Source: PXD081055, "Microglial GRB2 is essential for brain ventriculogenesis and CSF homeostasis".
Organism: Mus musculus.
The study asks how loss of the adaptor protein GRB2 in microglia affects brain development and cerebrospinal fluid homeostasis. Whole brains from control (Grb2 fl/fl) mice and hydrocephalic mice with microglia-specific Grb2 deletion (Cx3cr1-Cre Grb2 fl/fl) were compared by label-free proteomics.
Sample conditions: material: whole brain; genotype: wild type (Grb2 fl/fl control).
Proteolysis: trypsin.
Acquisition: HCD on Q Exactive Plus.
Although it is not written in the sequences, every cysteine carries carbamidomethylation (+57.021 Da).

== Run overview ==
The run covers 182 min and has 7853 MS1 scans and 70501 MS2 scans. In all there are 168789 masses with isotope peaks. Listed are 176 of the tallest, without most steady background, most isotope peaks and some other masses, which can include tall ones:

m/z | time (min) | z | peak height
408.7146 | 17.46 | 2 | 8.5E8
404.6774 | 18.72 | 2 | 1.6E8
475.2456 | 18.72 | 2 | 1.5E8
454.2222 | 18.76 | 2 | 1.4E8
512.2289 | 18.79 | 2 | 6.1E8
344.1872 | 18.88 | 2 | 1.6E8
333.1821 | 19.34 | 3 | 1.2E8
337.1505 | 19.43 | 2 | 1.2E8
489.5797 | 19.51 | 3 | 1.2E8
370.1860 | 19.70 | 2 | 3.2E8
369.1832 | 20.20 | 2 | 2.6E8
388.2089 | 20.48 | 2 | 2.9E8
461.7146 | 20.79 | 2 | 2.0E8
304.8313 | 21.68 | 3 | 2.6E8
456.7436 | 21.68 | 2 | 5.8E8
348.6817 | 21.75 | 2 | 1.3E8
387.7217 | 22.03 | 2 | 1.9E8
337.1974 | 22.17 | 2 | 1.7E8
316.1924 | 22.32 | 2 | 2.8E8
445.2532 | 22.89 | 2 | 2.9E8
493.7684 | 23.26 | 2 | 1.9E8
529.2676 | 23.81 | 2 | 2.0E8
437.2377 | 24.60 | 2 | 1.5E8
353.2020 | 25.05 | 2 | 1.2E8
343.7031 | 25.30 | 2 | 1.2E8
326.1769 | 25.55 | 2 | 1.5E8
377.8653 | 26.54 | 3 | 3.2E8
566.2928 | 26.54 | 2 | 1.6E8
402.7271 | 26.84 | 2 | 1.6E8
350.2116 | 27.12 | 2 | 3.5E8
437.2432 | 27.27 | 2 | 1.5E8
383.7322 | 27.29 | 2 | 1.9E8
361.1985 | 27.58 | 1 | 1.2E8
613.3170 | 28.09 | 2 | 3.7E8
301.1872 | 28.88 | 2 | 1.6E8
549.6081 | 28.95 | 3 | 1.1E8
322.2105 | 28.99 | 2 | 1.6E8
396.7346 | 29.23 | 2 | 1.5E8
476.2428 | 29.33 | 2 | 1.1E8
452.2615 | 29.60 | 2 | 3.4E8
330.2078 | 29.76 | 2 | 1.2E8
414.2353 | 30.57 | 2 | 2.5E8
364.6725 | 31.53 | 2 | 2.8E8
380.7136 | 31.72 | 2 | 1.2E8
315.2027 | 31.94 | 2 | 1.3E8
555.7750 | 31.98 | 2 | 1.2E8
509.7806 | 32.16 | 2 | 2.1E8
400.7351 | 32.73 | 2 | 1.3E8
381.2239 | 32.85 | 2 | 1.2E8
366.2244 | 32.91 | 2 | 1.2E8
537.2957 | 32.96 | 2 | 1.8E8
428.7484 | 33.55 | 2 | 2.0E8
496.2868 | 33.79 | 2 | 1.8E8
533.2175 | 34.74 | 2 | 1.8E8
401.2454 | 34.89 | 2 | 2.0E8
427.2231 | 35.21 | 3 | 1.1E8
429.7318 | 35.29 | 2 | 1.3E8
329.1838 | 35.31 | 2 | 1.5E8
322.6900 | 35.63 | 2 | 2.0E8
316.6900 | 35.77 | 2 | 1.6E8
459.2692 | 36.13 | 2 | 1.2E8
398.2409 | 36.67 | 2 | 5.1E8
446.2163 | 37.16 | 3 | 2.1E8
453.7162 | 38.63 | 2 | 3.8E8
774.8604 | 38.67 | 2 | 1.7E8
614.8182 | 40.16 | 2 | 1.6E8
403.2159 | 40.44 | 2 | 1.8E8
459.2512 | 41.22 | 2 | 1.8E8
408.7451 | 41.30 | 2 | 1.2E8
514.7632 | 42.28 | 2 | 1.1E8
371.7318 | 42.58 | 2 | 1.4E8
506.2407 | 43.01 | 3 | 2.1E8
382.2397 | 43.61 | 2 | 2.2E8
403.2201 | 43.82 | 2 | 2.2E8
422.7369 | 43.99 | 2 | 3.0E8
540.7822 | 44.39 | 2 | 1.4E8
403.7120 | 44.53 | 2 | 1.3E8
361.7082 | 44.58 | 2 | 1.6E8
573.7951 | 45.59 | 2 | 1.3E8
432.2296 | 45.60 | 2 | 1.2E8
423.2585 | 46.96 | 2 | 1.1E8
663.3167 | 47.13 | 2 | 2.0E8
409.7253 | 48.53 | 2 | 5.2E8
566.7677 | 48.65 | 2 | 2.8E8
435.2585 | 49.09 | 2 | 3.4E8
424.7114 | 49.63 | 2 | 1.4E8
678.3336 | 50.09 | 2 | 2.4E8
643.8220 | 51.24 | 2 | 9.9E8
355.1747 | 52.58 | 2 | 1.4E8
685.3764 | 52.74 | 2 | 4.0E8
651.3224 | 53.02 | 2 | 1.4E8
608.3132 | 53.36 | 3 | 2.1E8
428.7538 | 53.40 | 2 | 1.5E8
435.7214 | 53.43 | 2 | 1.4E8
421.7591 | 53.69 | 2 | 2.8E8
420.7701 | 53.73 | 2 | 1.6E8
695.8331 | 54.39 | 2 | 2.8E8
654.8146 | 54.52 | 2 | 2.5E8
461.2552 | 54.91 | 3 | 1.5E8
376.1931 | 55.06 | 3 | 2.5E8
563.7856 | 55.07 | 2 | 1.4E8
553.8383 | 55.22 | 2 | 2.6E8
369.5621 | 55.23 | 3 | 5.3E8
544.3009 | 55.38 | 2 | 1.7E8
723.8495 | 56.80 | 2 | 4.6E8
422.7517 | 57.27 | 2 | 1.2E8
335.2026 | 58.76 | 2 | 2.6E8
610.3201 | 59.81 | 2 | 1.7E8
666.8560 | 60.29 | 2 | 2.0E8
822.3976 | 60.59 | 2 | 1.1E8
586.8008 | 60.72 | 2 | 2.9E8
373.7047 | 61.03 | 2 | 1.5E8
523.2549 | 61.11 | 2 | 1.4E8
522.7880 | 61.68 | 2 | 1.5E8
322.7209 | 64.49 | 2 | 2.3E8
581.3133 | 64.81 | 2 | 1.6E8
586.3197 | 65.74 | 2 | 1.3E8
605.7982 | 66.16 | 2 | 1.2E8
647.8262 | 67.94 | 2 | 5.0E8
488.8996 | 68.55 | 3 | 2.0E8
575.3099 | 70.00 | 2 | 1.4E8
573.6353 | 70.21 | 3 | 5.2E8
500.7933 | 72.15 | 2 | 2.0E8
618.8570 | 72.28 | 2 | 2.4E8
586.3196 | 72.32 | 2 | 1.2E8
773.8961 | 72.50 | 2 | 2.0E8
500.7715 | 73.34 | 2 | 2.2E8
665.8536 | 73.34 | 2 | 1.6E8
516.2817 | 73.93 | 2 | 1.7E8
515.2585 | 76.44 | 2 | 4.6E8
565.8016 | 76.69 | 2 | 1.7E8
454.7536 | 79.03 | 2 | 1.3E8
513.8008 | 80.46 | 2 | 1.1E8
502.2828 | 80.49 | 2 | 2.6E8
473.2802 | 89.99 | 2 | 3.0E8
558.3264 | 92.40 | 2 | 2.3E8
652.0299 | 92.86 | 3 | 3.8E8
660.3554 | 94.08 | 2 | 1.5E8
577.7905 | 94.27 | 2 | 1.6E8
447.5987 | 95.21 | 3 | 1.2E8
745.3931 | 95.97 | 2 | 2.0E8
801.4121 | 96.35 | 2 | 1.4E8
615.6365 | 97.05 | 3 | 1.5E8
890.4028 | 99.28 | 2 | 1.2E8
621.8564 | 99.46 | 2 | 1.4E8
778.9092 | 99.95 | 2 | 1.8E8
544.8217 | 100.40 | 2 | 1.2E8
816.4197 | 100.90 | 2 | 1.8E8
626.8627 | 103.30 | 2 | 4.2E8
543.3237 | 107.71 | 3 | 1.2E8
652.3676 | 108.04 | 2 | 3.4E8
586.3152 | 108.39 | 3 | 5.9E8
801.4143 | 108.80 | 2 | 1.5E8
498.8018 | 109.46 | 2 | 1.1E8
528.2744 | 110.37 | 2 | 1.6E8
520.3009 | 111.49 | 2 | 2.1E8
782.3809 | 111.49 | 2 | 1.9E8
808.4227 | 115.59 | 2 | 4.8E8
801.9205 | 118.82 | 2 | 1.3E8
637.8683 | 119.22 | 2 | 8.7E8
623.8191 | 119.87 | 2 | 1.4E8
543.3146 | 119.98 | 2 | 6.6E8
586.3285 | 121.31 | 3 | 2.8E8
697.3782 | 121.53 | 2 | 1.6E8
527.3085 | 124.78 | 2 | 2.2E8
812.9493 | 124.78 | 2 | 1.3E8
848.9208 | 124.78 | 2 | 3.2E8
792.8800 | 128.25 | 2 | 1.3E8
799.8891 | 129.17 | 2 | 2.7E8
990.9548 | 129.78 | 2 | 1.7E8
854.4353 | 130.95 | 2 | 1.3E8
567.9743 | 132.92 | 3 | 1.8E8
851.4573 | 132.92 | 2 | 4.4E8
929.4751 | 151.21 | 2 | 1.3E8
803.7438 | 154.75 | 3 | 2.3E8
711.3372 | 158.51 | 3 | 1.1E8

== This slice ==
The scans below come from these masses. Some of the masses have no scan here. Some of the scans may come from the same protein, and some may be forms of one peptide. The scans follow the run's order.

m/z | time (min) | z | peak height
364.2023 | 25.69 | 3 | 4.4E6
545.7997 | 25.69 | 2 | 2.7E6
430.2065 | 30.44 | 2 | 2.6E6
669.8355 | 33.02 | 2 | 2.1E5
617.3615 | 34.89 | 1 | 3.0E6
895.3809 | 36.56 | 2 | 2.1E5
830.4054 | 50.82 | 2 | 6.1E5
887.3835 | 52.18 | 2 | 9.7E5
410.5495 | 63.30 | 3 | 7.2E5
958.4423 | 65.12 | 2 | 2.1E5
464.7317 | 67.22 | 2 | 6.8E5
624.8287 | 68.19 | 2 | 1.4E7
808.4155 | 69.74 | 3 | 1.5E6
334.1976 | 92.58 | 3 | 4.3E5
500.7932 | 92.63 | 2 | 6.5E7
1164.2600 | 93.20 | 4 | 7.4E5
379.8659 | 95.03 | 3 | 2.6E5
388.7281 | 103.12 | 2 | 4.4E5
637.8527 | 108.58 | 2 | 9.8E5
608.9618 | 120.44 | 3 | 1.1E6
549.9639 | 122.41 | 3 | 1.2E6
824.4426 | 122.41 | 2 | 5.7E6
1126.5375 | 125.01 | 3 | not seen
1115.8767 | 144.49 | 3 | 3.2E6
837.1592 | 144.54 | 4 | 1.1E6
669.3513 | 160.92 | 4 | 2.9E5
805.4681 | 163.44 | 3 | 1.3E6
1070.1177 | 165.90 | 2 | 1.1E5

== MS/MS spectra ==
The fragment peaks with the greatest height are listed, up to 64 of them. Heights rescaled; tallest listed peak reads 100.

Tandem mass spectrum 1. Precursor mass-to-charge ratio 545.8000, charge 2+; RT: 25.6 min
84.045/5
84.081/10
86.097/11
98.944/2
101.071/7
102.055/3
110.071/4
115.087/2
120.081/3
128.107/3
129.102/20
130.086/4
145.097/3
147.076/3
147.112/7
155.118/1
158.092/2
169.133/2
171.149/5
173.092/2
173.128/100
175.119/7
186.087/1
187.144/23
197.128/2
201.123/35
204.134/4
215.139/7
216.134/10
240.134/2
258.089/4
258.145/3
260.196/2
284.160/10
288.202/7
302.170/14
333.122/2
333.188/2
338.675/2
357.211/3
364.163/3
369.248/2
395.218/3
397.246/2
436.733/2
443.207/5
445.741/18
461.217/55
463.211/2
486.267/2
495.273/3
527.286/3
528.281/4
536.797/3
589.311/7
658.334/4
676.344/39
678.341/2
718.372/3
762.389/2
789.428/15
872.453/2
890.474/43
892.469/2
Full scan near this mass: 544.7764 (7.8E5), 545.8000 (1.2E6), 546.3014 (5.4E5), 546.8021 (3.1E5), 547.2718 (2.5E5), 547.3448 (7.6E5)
ID: TVTISKPCGK
Estimated confidence: 0.99
Alternatives: nothing close
Labelled peaks: 147.112 is y1, 204.134 is y2, 364.163 is y3, 461.217 is y4, 589.311 is y5, 676.344 is y6, 338.675 is y6++, 789.428 is y7, 395.218 is y7++, 890.474 is y8, 445.741 is y8++, 495.273 is y9++, 201.123 is b2, 302.170 is b3, 129.102 is y1-H2O, 130.086 is y1-NH3, 443.207 is y4-H2O, 658.334 is y6-H2O, 436.733 is y8-H2O++, 486.267 is y9-H2O++, 284.160 is b3-H2O, 397.246 is b4-H2O, 173.128 is a2, 536.797 is prec-H2O++, 187.144 is int(TI-CO), 197.128 is int(TI-H2O), 215.139 is int(TI), 216.134 is int(SK), 258.089 is int(PC), 84.081 is immonium K-NH3, 86.097 is immonium L/I

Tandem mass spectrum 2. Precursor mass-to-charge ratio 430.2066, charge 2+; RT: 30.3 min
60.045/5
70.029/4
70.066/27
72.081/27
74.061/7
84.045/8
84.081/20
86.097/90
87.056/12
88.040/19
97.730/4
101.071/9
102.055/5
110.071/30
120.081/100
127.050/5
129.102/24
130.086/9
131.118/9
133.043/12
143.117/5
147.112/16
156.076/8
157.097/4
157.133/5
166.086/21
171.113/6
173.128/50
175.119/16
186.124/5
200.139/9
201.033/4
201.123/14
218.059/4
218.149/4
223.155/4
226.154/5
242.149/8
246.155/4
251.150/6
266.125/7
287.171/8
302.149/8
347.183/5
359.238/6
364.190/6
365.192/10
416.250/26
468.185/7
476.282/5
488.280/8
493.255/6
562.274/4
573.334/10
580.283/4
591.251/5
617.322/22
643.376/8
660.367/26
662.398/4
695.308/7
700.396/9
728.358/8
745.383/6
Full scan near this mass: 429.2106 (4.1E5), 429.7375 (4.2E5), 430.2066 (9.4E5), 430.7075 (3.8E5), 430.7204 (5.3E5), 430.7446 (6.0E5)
ID: NLHQSNF
Estimated confidence: 0.30
Alternatives: nothing close
Labelled peaks: 166.086 is y1, 365.192 is b3, 493.255 is b4, 580.283 is b5, 347.183 is b3-H2O, 562.274 is b5-H2O, 87.056 is a1, 200.139 is a2, 60.045 is immonium S, 84.045 is immonium Q-NH3, 86.097 is immonium L/I, 101.071 is immonium Q, 110.071 is immonium H, 120.081 is immonium F

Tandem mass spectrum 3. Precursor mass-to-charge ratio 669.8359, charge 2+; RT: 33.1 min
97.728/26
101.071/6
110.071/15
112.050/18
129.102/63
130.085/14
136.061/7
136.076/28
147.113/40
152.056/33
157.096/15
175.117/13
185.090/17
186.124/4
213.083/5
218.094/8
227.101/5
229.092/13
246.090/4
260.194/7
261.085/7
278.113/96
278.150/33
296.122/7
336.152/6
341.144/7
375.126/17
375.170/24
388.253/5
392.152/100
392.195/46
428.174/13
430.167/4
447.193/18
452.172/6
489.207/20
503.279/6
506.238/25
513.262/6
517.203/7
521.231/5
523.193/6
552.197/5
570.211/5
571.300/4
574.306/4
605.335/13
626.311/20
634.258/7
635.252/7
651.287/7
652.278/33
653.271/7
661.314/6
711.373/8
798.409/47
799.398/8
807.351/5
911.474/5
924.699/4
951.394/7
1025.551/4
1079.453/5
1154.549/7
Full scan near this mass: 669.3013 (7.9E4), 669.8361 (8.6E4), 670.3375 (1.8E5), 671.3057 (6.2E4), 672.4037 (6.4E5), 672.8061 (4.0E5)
ID: SPENISHADQLK
Estimated confidence: 0.99
Alternatives: nothing close
Labelled peaks: 147.113 is y1, 260.194 is y2, 388.253 is y3, 503.279 is y4, 574.306 is y5, 711.373 is y6, 798.409 is y7, 911.474 is y8, 1025.551 is y9, 513.262 is y9++, 1154.549 is y10, 626.311 is y11++, 185.090 is b2, 428.174 is b4, 951.394 is b9, 1079.453 is b10, 129.102 is y1-H2O, 130.085 is y1-NH3, 296.122 is b3-H2O, 157.096 is a2, 661.314 is prec-NH3++, 341.144 is int(PEN), 101.071 is immonium Q, 110.071 is immonium H

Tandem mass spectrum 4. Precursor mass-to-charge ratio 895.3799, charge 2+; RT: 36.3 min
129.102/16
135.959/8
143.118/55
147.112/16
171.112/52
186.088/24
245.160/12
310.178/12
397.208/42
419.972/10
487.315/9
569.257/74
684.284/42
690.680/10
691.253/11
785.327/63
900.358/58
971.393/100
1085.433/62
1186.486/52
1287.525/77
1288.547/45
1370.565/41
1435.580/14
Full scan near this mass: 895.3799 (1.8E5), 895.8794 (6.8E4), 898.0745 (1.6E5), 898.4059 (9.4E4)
ID: GLGQM(+15.99)TTNADTDGDSYK
Estimated confidence: 0.99
Alternatives: nothing close
Labelled peaks: 147.112 is y1, 310.178 is y2, 397.208 is y3, 569.257 is y5, 684.284 is y6, 785.327 is y7, 900.358 is y8, 971.393 is y9, 1085.433 is y10, 1186.486 is y11, 1287.525 is y12, 171.112 is b2, 129.102 is y1-H2O, 1370.565 is y13-CH4SO, 143.118 is a2, 186.088 is int(GQ)

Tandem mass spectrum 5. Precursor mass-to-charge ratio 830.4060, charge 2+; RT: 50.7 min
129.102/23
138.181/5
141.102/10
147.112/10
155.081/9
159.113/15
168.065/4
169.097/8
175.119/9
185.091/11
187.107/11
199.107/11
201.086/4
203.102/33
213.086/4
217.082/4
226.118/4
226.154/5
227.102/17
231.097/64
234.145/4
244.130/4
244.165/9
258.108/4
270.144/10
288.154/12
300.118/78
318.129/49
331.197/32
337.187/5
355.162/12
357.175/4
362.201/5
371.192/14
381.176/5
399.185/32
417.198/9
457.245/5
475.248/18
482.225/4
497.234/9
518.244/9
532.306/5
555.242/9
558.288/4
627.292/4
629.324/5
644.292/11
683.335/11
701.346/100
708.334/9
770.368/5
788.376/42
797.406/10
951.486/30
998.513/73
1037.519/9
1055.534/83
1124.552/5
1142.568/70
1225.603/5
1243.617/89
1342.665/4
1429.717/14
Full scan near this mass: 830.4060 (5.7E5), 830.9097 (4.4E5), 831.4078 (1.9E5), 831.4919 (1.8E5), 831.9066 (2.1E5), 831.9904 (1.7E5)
ID: TESVTSGPLSPEGSPSK
Estimated confidence: 0.99
Alternatives: nothing close
Labelled peaks: 147.112 is y1, 234.145 is y2, 331.197 is y3, 475.248 is y5, 701.346 is y7, 788.376 is y8, 998.513 is y10, 1055.534 is y11, 1142.568 is y12, 1243.617 is y13, 1429.717 is y15, 231.097 is b2, 318.129 is b3, 417.198 is b4, 518.244 is b5, 129.102 is y1-H2O, 683.335 is y7-H2O, 770.368 is y8-H2O, 1037.519 is y11-H2O, 1124.552 is y12-H2O, 1225.603 is y13-H2O, 213.086 is b2-H2O, 300.118 is b3-H2O, 399.185 is b4-H2O, 644.292 is b7-H2O, 203.102 is a2, 155.081 is int(GP), 159.113 is int(SV-CO), 169.097 is int(SV-H2O), 185.091 is int(SP), 187.107 is int(SV), 199.107 is int(PE-CO), 217.082 is int(ES), 227.102 is int(PE), 270.144 is int(SVT-H2O), 288.154 is int(SVT), 555.242 is int(PEGSPS)

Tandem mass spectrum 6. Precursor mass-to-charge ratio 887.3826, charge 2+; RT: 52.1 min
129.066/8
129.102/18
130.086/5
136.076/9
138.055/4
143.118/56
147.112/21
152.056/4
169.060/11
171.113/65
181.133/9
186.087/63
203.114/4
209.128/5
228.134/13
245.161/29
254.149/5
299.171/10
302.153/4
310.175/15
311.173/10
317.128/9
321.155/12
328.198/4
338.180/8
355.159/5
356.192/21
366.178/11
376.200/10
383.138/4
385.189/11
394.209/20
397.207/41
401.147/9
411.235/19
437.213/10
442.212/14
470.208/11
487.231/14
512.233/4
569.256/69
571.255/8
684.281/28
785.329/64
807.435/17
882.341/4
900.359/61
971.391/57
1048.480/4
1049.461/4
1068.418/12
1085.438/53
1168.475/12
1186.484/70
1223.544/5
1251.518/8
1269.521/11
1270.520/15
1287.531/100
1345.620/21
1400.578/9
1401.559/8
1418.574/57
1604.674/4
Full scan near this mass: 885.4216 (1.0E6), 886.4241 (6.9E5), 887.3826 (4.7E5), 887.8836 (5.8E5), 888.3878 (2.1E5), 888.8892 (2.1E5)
Against scan 4, the neutral mass is about 15.99 Da lighter. Recurring here: that scan's y5, y6, y7, y8, y9, y10, y11 and y12.
ID: GLGQMTTNADTDGDSYK
Estimated confidence: 0.99
Alternatives: nothing close
Labelled peaks: 147.112 is y1, 310.175 is y2, 397.207 is y3, 512.233 is y4, 569.256 is y5, 684.281 is y6, 785.329 is y7, 900.359 is y8, 971.391 is y9, 1085.438 is y10, 1186.484 is y11, 1287.531 is y12, 1418.574 is y13, 171.113 is b2, 228.134 is b3, 356.192 is b4, 487.231 is b5, 129.102 is y1-H2O, 130.086 is y1-NH3, 882.341 is y8-H2O, 1068.418 is y10-NH3, 1168.475 is y11-H2O, 1269.521 is y12-H2O, 338.180 is b4-H2O, 470.208 is b5-NH3, 571.255 is b6-NH3, 143.118 is a2, 328.198 is a4, 186.087 is int(GQ), 299.171 is int(LGQ), 317.128 is int(GQM), 136.076 is immonium Y, 1270.520 is y12-H2O isotope

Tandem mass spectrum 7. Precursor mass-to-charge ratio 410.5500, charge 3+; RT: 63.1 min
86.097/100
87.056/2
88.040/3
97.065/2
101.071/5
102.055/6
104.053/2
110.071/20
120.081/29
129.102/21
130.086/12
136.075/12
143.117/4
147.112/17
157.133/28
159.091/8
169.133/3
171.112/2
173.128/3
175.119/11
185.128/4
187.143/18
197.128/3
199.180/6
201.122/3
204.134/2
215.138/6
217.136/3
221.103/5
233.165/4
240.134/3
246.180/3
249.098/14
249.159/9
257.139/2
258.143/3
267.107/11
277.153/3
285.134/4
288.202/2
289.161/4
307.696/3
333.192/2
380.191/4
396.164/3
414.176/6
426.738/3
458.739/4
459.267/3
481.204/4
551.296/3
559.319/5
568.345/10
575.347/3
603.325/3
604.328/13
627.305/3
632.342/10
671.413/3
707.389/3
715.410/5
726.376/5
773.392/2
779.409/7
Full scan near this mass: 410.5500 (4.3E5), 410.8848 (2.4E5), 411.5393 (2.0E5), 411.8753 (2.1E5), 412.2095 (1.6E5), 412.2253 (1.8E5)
ID: ALEHFPM(+15.99)LQK
Estimated confidence: 0.99
Alternatives: nothing close
Labelled peaks: 147.112 is y1, 632.342 is y5, 779.409 is y6, 458.739 is y7++, 185.128 is b2, 129.102 is y1-H2O, 130.086 is y1-NH3, 258.143 is y2-NH3, 568.345 is y5-CH4SO, 715.410 is y6-CH4SO, 426.738 is y7-CH4SO++, 157.133 is a2, 249.098 is int(EH-H2O), 257.139 is int(HF-CO), 267.107 is int(EH), 285.134 is int(HF), 380.191 is int(LEH), 396.164 is int(EHF-H2O), 414.176 is int(EHF), 86.097 is immonium L/I, 101.071 is immonium Q, 102.055 is immonium E, 104.053 is immonium M, 110.071 is immonium H, 120.081 is immonium F

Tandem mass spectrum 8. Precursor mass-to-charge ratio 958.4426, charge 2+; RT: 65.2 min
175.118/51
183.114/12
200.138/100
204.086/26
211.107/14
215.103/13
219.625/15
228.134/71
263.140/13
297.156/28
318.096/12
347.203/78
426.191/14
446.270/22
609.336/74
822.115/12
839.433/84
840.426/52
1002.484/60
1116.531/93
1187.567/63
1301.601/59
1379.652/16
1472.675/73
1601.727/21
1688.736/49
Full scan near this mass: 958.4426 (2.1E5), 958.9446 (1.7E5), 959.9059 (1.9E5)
ID: NLSEGNNANYTEYVATR
Estimated confidence: 0.99
Alternatives: nothing close
Labelled peaks: 175.118 is y1, 347.203 is y3, 446.270 is y4, 609.336 is y5, 839.433 is y7, 1002.484 is y8, 1116.531 is y9, 1187.567 is y10, 1301.601 is y11, 1472.675 is y13, 1601.727 is y14, 1688.736 is y15, 228.134 is b2, 211.107 is b2-NH3, 297.156 is b3-H2O, 426.191 is b4-H2O, 200.138 is a2, 263.140 is int(YV)

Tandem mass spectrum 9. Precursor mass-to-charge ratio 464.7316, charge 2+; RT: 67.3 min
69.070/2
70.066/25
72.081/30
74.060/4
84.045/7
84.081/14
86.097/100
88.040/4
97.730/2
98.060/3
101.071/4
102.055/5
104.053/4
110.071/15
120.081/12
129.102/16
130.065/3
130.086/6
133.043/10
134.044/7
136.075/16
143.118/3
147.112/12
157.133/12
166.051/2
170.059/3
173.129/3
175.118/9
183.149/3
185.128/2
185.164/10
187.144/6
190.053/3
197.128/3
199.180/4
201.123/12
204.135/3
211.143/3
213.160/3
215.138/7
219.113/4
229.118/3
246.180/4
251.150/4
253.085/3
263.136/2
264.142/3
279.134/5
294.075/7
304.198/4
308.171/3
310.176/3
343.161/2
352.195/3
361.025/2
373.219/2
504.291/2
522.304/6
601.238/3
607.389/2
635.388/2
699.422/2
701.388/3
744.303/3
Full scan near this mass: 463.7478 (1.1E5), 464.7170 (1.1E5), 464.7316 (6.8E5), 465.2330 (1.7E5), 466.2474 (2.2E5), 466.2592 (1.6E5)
ID: LTLHGLCD
Estimated confidence: 0.99
Alternatives: nothing close
Labelled peaks: 134.044 is y1, 294.075 is y2, 601.238 is y5, 215.138 is b2, 522.304 is b5, 635.388 is b6, 197.128 is b2-H2O, 504.291 is b5-H2O, 187.144 is a2, 607.389 is a6, 308.171 is int(LHG), 352.195 is int(TLH), 74.060 is immonium T, 86.097 is immonium L/I, 88.040 is immonium D, 110.071 is immonium H, 133.043 is immonium C(cam)

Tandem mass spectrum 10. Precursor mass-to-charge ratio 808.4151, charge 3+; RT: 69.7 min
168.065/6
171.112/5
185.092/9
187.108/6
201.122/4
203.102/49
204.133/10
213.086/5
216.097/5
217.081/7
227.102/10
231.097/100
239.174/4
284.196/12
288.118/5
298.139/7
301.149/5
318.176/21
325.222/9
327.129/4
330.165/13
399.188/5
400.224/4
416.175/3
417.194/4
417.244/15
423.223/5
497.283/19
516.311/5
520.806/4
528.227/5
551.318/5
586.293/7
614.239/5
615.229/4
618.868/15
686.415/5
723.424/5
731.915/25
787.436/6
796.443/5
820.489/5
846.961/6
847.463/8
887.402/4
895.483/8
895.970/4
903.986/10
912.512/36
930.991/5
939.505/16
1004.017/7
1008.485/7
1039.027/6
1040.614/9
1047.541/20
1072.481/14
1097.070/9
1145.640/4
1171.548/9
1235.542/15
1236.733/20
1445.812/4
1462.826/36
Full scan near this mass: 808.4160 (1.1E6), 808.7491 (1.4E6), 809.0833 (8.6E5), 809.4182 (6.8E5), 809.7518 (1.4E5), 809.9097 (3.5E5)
ID: TEVSEANTEPEPVKPEGLVVNGK
Estimated confidence: 0.99
Alternatives: nothing close
Labelled peaks: 204.133 is y2, 318.176 is y3, 417.244 is y4, 516.311 is y5, 686.415 is y7, 912.512 is y9, 1040.614 is y10, 520.806 is y10++, 1236.733 is y12, 618.868 is y12++, 1462.826 is y14, 731.915 is y14++, 796.443 is y15++, 846.961 is y16++, 903.986 is y17++, 939.505 is y18++, 1047.541 is y20++, 1097.070 is y21++, 231.097 is b2, 330.165 is b3, 417.194 is b4, 187.108 is y2-NH3, 301.149 is y3-NH3, 400.224 is y4-NH3, 895.483 is y9-NH3, 1445.812 is y14-NH3, 787.436 is y15-H2O++, 930.991 is y18-NH3++, 1039.027 is y20-NH3++, 213.086 is b2-H2O, 399.188 is b4-H2O, 528.227 is b5-H2O, 203.102 is a2, 216.097 is int(NT), 217.081 is int(SE), 227.102 is int(EP), 288.118 is int(SEA), 325.222 is int(PVK), 416.175 is int(EANT), 423.223 is int(PEPV), 551.318 is int(PEPVK), 847.463 is y16++ isotope
Looks chimeric with: VALVYGQM(+15.99)NEPPGAR (2+), giving 171.112 is b2, 284.196 is b3, 497.283 is y5, 887.402 is y8, 1072.481 is y10, 1235.542 is y11

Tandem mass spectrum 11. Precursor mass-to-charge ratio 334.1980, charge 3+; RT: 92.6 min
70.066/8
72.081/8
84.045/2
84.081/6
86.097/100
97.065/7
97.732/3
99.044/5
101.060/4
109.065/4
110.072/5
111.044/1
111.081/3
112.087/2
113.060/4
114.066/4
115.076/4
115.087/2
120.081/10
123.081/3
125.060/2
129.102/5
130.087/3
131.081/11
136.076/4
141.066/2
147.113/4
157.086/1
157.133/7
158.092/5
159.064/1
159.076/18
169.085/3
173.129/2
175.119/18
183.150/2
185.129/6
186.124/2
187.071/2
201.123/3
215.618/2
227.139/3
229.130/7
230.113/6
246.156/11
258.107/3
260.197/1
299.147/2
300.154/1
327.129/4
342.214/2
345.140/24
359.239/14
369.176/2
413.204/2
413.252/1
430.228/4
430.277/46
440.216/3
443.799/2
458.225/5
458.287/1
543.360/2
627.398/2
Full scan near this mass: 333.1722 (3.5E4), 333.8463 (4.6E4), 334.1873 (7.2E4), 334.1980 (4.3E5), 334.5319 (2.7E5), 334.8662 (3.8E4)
ID: SAADIIALAR
Estimated confidence: 0.99
Alternatives: nothing close
Labelled peaks: 175.119 is y1, 246.156 is y2, 359.239 is y3, 430.277 is y4, 543.360 is y5, 159.076 is b2, 230.113 is b3, 345.140 is b4, 458.225 is b5, 158.092 is y1-NH3, 229.130 is y2-NH3, 342.214 is y3-NH3, 413.252 is y4-NH3, 141.066 is b2-H2O, 327.129 is b4-H2O, 440.216 is b5-H2O, 131.081 is a2, 430.228 is a5, 157.133 is int(IA-CO), 185.129 is int(IA), 187.071 is int(AD), 258.107 is int(AAD), 300.154 is int(ADI), 86.097 is immonium L/I, 112.087 is immonium R-NH3

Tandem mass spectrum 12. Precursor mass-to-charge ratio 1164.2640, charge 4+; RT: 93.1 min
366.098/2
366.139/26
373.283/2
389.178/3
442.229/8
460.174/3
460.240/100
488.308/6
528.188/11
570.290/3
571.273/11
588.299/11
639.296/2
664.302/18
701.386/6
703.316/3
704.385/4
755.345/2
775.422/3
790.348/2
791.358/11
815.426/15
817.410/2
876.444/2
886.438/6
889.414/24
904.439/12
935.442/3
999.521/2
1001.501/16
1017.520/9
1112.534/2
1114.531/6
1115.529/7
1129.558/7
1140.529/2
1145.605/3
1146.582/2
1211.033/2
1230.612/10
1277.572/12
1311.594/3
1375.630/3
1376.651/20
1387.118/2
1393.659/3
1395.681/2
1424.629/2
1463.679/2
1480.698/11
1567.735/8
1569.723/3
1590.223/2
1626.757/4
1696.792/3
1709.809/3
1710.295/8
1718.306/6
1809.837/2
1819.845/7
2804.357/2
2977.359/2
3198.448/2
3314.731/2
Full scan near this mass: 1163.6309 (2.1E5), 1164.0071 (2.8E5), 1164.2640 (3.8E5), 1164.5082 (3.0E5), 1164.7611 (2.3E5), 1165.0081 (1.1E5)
ID: unidentified

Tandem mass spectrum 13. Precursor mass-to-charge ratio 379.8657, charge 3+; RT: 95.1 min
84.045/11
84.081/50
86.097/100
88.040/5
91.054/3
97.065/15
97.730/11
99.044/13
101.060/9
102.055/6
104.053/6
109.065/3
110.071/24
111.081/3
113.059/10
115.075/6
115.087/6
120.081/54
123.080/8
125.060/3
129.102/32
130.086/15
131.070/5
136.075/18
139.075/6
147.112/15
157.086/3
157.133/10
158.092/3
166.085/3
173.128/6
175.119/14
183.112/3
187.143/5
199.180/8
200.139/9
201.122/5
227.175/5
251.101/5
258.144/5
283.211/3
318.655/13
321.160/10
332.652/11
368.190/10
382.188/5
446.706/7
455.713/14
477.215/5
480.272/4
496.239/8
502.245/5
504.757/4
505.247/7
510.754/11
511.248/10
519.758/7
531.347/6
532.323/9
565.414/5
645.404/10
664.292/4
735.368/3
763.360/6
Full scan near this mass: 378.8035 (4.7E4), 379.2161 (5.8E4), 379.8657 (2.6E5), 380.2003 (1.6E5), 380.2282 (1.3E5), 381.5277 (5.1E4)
ID: VNILGEVVEK with a calcium ion in place of two protons (+37.947 Da); the site is not settled
Estimated confidence: 0.35
Alternatives: nothing close
Labelled peaks: 147.112 is y1, 519.758 is y9++, 664.292 is b6, 763.360 is b7, 129.102 is y1-H2O, 130.086 is y1-NH3, 258.144 is y2-H2O, 510.754 is y9-H2O++, 511.248 is y9-NH3++, 480.272 is b5-NH3, 735.368 is a7, 84.045 is immonium E-H2O, 84.081 is immonium K-NH3, 86.097 is immonium L/I, 102.055 is immonium E

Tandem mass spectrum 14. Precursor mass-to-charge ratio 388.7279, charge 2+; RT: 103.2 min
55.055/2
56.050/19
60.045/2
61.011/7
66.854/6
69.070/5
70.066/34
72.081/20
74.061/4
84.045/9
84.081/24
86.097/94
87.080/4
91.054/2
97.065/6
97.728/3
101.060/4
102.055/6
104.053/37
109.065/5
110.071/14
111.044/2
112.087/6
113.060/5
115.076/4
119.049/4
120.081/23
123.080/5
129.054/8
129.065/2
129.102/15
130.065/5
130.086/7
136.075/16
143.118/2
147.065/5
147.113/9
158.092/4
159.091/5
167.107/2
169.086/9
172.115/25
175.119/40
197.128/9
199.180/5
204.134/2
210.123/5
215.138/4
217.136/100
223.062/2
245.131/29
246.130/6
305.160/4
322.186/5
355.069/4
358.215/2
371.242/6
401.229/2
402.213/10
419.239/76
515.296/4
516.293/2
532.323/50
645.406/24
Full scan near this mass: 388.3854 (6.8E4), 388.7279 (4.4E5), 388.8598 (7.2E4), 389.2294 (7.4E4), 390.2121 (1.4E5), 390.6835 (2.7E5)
ID: MLRATGK
Estimated confidence: 0.95
Alternatives: nothing close
Labelled peaks: 147.113 is y1, 204.134 is y2, 532.323 is y5, 645.406 is y6, 245.131 is b2, 401.229 is b3, 129.102 is y1-H2O, 130.086 is y1-NH3, 358.215 is y4-H2O, 515.296 is y5-NH3, 217.136 is a2, 74.061 is immonium T, 84.081 is immonium K-NH3, 86.097 is immonium L/I, 104.053 is immonium M, 112.087 is immonium R-NH3

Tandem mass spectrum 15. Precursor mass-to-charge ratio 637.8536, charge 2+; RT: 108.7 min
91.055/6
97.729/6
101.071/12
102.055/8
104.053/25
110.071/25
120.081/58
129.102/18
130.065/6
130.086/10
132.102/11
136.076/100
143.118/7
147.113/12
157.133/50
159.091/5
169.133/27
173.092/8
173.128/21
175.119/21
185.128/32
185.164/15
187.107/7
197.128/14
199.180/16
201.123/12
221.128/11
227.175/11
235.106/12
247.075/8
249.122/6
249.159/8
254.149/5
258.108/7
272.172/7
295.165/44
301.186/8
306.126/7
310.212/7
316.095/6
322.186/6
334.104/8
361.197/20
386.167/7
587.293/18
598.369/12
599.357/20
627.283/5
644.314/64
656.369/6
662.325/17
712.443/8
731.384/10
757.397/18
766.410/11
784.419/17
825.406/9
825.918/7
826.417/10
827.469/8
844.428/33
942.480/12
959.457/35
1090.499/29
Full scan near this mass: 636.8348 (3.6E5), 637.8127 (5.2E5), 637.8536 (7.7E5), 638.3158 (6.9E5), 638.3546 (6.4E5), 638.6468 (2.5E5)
ID: LLTAQEQPVYI
Estimated confidence: 0.99
Alternatives: nothing close
Labelled peaks: 132.102 is y1, 295.165 is y2, 227.175 is b2, 784.419 is b7, 310.212 is b3-H2O, 766.410 is b7-H2O, 199.180 is a2, 386.167 is int(QEQ), 101.071 is immonium Q, 102.055 is immonium E, 136.076 is immonium Y
Looks chimeric with: ALMDSLGPEWR (2+), giving 175.119 is y1, 185.128 is b2, 361.197 is y2, 587.293 is y4, 644.314 is y5, 757.397 is y6, 844.428 is y7, 959.457 is y8, 1090.499 is y9

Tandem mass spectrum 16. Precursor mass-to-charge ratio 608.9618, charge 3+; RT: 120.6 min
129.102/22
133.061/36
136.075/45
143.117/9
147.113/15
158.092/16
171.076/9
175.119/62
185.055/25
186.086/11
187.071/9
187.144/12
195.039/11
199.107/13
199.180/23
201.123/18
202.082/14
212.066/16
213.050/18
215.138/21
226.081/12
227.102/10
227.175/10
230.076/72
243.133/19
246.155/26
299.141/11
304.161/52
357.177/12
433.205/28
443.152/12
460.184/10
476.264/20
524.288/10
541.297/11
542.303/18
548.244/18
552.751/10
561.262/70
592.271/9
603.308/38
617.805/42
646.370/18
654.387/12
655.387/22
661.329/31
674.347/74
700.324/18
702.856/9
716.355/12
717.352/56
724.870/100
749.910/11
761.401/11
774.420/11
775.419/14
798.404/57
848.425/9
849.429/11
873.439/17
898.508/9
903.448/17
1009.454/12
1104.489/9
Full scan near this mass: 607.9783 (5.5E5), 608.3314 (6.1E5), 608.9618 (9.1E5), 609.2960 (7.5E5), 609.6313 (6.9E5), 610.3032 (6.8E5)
ID: DNFTLIPEGVNGIEER + a sodium ion in place of a proton (+21.982 Da) (site open)
Estimated confidence: 0.90
Alternatives: nothing close
Labelled peaks: 175.119 is y1, 304.161 is y2, 433.205 is y3, 603.308 is y5, 717.352 is y6, 873.439 is y8, 561.262 is y10++, 617.805 is y11++, 674.347 is y12++, 724.870 is y13++, 798.404 is y14++, 230.076 is b2, 1009.454 is b9, 158.092 is y1-NH3, 700.324 is y6-NH3, 1104.489 is y10-NH3, 552.751 is y10-NH3++, 716.355 is y13-NH3++, 212.066 is b2-H2O, 213.050 is b2-NH3, 460.184 is b4-H2O, 202.082 is a2, 187.144 is int(TL-CO), 199.180 is int(LI-CO), 215.138 is int(TL), 227.175 is int(LI), 243.133 is int(IE)

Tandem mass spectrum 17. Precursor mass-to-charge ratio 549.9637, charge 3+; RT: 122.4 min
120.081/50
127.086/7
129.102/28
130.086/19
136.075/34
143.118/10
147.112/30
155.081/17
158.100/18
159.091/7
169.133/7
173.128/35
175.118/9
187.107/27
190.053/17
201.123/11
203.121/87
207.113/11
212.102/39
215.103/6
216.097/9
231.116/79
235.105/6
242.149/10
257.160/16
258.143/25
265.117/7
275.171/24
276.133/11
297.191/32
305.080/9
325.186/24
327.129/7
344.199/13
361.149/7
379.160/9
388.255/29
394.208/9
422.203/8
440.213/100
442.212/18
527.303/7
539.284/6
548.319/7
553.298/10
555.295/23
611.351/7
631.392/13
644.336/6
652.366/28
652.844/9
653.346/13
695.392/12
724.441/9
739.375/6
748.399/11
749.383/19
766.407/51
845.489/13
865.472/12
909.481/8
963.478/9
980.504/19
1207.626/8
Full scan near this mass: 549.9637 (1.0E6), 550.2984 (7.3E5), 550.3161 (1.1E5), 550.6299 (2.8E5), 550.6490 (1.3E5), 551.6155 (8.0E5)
ID: MVIPGGIDVNTYLQK
Estimated confidence: 0.99
Alternatives: nothing close
Labelled peaks: 147.112 is y1, 275.171 is y2, 388.255 is y3, 652.366 is y5, 766.407 is y6, 865.472 is y7, 980.504 is y8, 1207.626 is y11, 652.844 is y12++, 231.116 is b2, 344.199 is b3, 555.295 is b6, 129.102 is y1-H2O, 130.086 is y1-NH3, 257.160 is y2-H2O, 258.143 is y2-NH3, 748.399 is y6-H2O, 749.383 is y6-NH3, 963.478 is y8-NH3, 644.336 is y12-NH3++, 203.121 is a2, 527.303 is a6, 127.086 is int(PG-CO), 155.081 is int(PG), 187.107 is int(DV-CO), 212.102 is int(PGG), 215.103 is int(DV), 216.097 is int(NT), 242.149 is int(LQ), 265.117 is int(TY), 325.186 is int(IPGG), 361.149 is int(NTY-H2O), 379.160 is int(NTY), 440.213 is int(PGGID), 539.284 is int(PGGIDV), 136.075 is immonium Y, 653.346 is y12++ isotope

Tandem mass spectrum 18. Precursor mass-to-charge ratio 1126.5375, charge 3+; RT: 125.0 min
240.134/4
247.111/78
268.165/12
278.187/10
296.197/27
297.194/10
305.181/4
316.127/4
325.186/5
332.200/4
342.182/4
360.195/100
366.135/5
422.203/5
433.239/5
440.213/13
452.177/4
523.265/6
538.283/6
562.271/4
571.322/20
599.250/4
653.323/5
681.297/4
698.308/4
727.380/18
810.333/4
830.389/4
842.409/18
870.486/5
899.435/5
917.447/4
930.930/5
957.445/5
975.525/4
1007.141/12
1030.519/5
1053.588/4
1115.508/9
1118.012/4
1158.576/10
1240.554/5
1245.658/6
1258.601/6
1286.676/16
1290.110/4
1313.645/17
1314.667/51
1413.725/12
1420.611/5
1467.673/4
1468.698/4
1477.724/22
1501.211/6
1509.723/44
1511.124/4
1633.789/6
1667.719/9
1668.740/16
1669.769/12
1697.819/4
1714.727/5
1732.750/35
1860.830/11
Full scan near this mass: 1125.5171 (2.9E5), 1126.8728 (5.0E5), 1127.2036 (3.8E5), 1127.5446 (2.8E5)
ID: M(+15.99)VIPGGIDVNTYLQKPSQGM(+15.99)TSADDFFQGTK
Estimated confidence: 0.90
Alternatives: nothing close
Labelled peaks: 305.181 is y3, 433.239 is y4, 727.380 is y6, 842.409 is y7, 957.445 is y8, 1115.508 is y10, 1420.611 is y13, 1732.750 is y16, 1860.830 is y17, 930.930 is y17++, 1240.554 is y22++, 1290.110 is y23++, 1509.723 is y28++, 247.111 is b2, 360.195 is b3, 1714.727 is y16-H2O, 1477.724 is y28-CH4SO++, 1501.211 is y28-NH3++, 296.197 is b3-CH4SO, 342.182 is b3-H2O, 1258.601 is b12-H2O, 332.200 is a3, 268.165 is int(IPG), 325.186 is int(IPGG), 440.213 is int(PGGID)

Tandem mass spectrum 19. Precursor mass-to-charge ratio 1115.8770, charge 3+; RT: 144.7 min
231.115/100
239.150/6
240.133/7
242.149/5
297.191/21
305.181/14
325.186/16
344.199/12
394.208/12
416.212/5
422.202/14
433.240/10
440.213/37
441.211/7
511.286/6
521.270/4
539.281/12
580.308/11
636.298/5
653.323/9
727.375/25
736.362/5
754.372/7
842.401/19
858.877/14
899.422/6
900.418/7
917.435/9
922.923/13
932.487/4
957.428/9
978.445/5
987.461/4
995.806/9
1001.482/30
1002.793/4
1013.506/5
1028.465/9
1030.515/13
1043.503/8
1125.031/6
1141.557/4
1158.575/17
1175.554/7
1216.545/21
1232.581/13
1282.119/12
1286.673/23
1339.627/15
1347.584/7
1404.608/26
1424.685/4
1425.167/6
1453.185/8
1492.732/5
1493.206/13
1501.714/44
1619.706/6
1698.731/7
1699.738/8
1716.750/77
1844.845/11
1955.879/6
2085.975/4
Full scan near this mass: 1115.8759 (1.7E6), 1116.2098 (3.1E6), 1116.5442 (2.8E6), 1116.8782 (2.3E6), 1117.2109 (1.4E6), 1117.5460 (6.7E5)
Compared with scan 18, this peptide measures about 31.98 Da lighter. Recurring here: that scan's y3, y4, y6, y7 and y8.
ID: MVIPGGIDVNTYLQKPSQGMTSADDFFQGTK
Estimated confidence: 0.99
Alternatives: nothing close
Labelled peaks: 305.181 is y3, 433.240 is y4, 580.308 is y5, 727.375 is y6, 842.401 is y7, 957.428 is y8, 1028.465 is y9, 1216.545 is y11, 1347.584 is y12, 1404.608 is y13, 1619.706 is y15, 1716.750 is y16, 858.877 is y16++, 1844.845 is y17, 922.923 is y17++, 2085.975 is y19, 1043.503 is y19++, 1125.031 is y20++, 1175.554 is y21++, 1232.581 is y22++, 1282.119 is y23++, 1339.627 is y24++, 1424.685 is y26++, 1453.185 is y27++, 1501.714 is y28++, 1001.482 is y28+++, 231.115 is b2, 344.199 is b3, 416.212 is y4-NH3, 1698.731 is y16-H2O, 1699.738 is y16-NH3, 1955.879 is y18-NH3, 978.445 is y18-NH3++, 1493.206 is y28-NH3++, 242.149 is int(LQ), 325.186 is int(IPGG), 440.213 is int(PGGID), 539.281 is int(PGGIDV)

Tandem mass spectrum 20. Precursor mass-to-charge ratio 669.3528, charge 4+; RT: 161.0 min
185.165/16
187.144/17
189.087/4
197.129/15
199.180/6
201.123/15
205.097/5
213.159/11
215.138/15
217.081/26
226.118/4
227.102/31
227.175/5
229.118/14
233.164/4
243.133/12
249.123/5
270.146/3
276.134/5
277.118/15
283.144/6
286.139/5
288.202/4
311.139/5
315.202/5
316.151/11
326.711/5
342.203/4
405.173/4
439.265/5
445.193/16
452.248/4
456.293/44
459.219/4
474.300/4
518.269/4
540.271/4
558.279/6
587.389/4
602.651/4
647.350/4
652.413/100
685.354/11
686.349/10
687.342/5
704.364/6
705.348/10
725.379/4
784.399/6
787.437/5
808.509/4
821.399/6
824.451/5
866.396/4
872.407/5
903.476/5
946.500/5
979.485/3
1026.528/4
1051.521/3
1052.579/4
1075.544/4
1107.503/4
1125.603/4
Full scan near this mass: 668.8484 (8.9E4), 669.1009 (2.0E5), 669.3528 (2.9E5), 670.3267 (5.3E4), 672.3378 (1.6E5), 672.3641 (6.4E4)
ID: SEVEIPATVTAFVFEEDGVPVPALR isolated at M+2
Estimated confidence: 0.90
Alternatives: nothing close
Labelled peaks: 288.202 is y2, 456.293 is y4, 652.413 is y6, 326.711 is y6++, 808.509 is y8, 1052.579 is y10, 217.081 is b2, 316.151 is b3, 445.193 is b4, 558.279 is b5, 439.265 is y4-NH3, 540.271 is b5-H2O, 189.087 is a2, 270.146 is int(PAT), 342.203 is int(VEI)

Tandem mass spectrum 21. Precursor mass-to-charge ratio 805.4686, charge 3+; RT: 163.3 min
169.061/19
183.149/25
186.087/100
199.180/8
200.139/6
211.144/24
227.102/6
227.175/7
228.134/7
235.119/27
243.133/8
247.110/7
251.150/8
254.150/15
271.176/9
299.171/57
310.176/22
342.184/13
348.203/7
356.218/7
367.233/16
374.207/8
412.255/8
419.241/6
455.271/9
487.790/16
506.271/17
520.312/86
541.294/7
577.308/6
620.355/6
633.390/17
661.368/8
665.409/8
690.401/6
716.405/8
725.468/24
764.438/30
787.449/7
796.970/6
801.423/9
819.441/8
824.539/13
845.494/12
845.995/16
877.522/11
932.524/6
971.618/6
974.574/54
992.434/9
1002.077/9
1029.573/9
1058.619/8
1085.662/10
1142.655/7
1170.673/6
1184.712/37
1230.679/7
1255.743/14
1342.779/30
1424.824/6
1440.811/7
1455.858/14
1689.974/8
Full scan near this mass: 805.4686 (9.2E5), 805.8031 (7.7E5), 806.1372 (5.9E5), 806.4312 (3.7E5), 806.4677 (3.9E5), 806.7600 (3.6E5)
ID: ANLLEIAPHLSAPLPIMLPLYK
Estimated confidence: 0.99
Alternatives: nothing close
Labelled peaks: 310.176 is y2, 520.312 is y4, 633.390 is y5, 764.438 is y6, 877.522 is y7, 974.574 is y8, 487.790 is y8++, 1184.712 is y10, 1255.743 is y11, 1342.779 is y12, 1455.858 is y13, 796.970 is y14++, 1689.974 is y15, 845.494 is y15++, 1002.077 is y18++, 1058.619 is y19++, 186.087 is b2, 299.171 is b3, 412.255 is b4, 541.294 is b5, 1230.679 is b12, 1440.811 is b14, 374.207 is y6-NH3++, 169.061 is b2-NH3, 271.176 is a3, 183.149 is int(PL-CO), 199.180 is int(LL-CO), 200.139 is int(NL-CO), 211.144 is int(PL), 227.175 is int(LL), 228.134 is int(NL), 235.119 is int(PH), 243.133 is int(LE), 251.150 is int(HL), 342.184 is int(PIM), 348.203 is int(PHL), 356.218 is int(LLE), 419.241 is int(IAPH), 455.271 is int(LPIM), 506.271 is int(PHLSA), 665.409 is int(PLPIML), 845.995 is y15++ isotope

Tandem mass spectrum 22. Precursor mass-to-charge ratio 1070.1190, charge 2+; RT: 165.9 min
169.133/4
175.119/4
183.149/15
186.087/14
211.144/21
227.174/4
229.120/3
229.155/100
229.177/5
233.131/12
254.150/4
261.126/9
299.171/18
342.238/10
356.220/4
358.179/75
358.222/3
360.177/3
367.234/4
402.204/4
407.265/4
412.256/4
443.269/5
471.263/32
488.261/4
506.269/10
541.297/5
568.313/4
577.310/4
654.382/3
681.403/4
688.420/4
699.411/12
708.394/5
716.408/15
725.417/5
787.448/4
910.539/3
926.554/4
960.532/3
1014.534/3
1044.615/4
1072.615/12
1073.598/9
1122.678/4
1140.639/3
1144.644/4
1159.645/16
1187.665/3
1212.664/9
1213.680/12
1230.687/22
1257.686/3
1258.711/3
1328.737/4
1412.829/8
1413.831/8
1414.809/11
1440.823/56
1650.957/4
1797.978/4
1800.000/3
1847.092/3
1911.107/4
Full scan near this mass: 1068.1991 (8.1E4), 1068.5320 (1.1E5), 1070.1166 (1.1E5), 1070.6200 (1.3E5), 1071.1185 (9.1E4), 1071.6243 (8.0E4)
Relative to scan 21, this peptide measures about 275.16 Da lighter. Shared peaks include scan 21's b2, b3, b4, b5, b12 and b14. Moved by the same mass: scan 21's y8 to 699.411 (y6 here), y15 to 1414.809 (y13 here).
ID: ANLLEIAPHLSAPLPIM(+15.99)LPL
Estimated confidence: 0.99
Alternatives: nothing close
Labelled peaks: 229.155 is y2, 342.238 is y3, 699.411 is y6, 1414.809 is y13, 186.087 is b2, 299.171 is b3, 412.256 is b4, 541.297 is b5, 654.382 is b6, 725.417 is b7, 1072.615 is b10, 1159.645 is b11, 1230.687 is b12, 1440.823 is b14, 1650.957 is b16, 1797.978 is b17, 211.144 is y2-H2O, 471.263 is y4-H2O, 708.394 is b7-NH3, 1212.664 is b12-H2O, 1044.615 is a10, 1412.829 is a14, 227.174 is int(LL), 233.131 is int(IM(+15.99)-CO), 261.126 is int(IM(+15.99)), 356.220 is int(LLE), 358.179 is int(PIM(+15.99)), 506.269 is int(PHLSA), 568.313 is int(PLPIM(+15.99)), 681.403 is int(PLPIM(+15.99)L), 1413.831 is a14 isotope

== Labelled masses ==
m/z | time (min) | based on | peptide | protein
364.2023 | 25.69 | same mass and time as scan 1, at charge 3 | TVTISKPCGK | Ptn
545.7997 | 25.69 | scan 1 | TVTISKPCGK | Ptn
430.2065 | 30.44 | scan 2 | NLHQSNF (only a guess) | Crmp1, if the peptide is right
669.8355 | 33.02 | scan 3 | SPENISHADQLK | Cdkl5
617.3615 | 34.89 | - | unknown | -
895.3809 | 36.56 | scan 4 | GLGQM(+15.99)TTNADTDGDSYK | Add2
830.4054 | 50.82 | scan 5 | TESVTSGPLSPEGSPSK | Add2
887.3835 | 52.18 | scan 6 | GLGQMTTNADTDGDSYK | Add2
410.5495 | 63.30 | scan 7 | ALEHFPM(+15.99)LQK | Gpd2
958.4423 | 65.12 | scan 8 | NLSEGNNANYTEYVATR | Cdkl5
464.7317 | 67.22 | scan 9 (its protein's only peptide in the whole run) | LTLHGLCD | Tpm3 (rests on one peptide)
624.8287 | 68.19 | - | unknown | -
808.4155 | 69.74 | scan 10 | TEVSEANTEPEPVKPEGLVVNGK | Add2
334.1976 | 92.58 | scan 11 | SAADIIALAR | Crmp1
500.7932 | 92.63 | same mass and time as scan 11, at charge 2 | SAADIIALAR | Crmp1
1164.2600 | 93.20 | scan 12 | unknown | -
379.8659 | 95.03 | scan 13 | VNILGEVVEK with a calcium ion in place of two protons (+37.947 Da); the site is not settled (only a guess) | Add2, if the peptide is right
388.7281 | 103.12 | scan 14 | MLRATGK | Zyx
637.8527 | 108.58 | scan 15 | LLTAQEQPVYI | Apba1
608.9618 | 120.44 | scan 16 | DNFTLIPEGVNGIEER plus a sodium ion in place of a proton (+21.982 Da), site not determined | Crmp1 (or a close relative)
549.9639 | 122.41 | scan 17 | MVIPGGIDVNTYLQK | Crmp1
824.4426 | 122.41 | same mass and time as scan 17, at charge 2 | MVIPGGIDVNTYLQK | Crmp1
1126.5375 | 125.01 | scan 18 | M(+15.99)VIPGGIDVNTYLQKPSQGM(+15.99)TSADDFFQGTK | Crmp1
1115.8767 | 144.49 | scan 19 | MVIPGGIDVNTYLQKPSQGMTSADDFFQGTK | Crmp1
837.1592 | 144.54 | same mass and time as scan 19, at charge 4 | MVIPGGIDVNTYLQKPSQGMTSADDFFQGTK | Crmp1
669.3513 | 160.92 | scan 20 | SEVEIPATVTAFVFEEDGVPVPALR isolated at M+2 | Add2
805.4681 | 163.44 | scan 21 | ANLLEIAPHLSAPLPIMLPLYK | Gpd2
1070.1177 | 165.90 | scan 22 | ANLLEIAPHLSAPLPIM(+15.99)LPL | Gpd2

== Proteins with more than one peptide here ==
- Scans 3 and 8: 2 peptides of Cyclin-dependent kinase-like 5 (Cdkl5, Q3UTQ8). These scans cover residues 159-175 and 761-772 of its 938 residues.
- Scans 4, 5, 6, 10 and 20: 4 peptides of Beta-adducin (Add2, Q9QYB8). These scans cover residues 396-420, 629-651, 664-680 and 683-699 of its 725 residues. Scan 13 may belong here too.
- Scans 7, 21 and 22: 3 peptides of Glycerol-3-phosphate dehydrogenase, mitochondrial (Gpd2, Q64521). These scans cover residues 145-166 and 200-209 of its 727 residues.
- Scans 11, 16, 17, 18 and 19: 4 peptides of Dihydropyrimidinase-related protein 1 (Crmp1, P97427). These scans cover residues 64-94, 259-268 and 346-361 of its 572 residues. 1 of the peptides could also come from a close relative. Scan 2 may belong here too.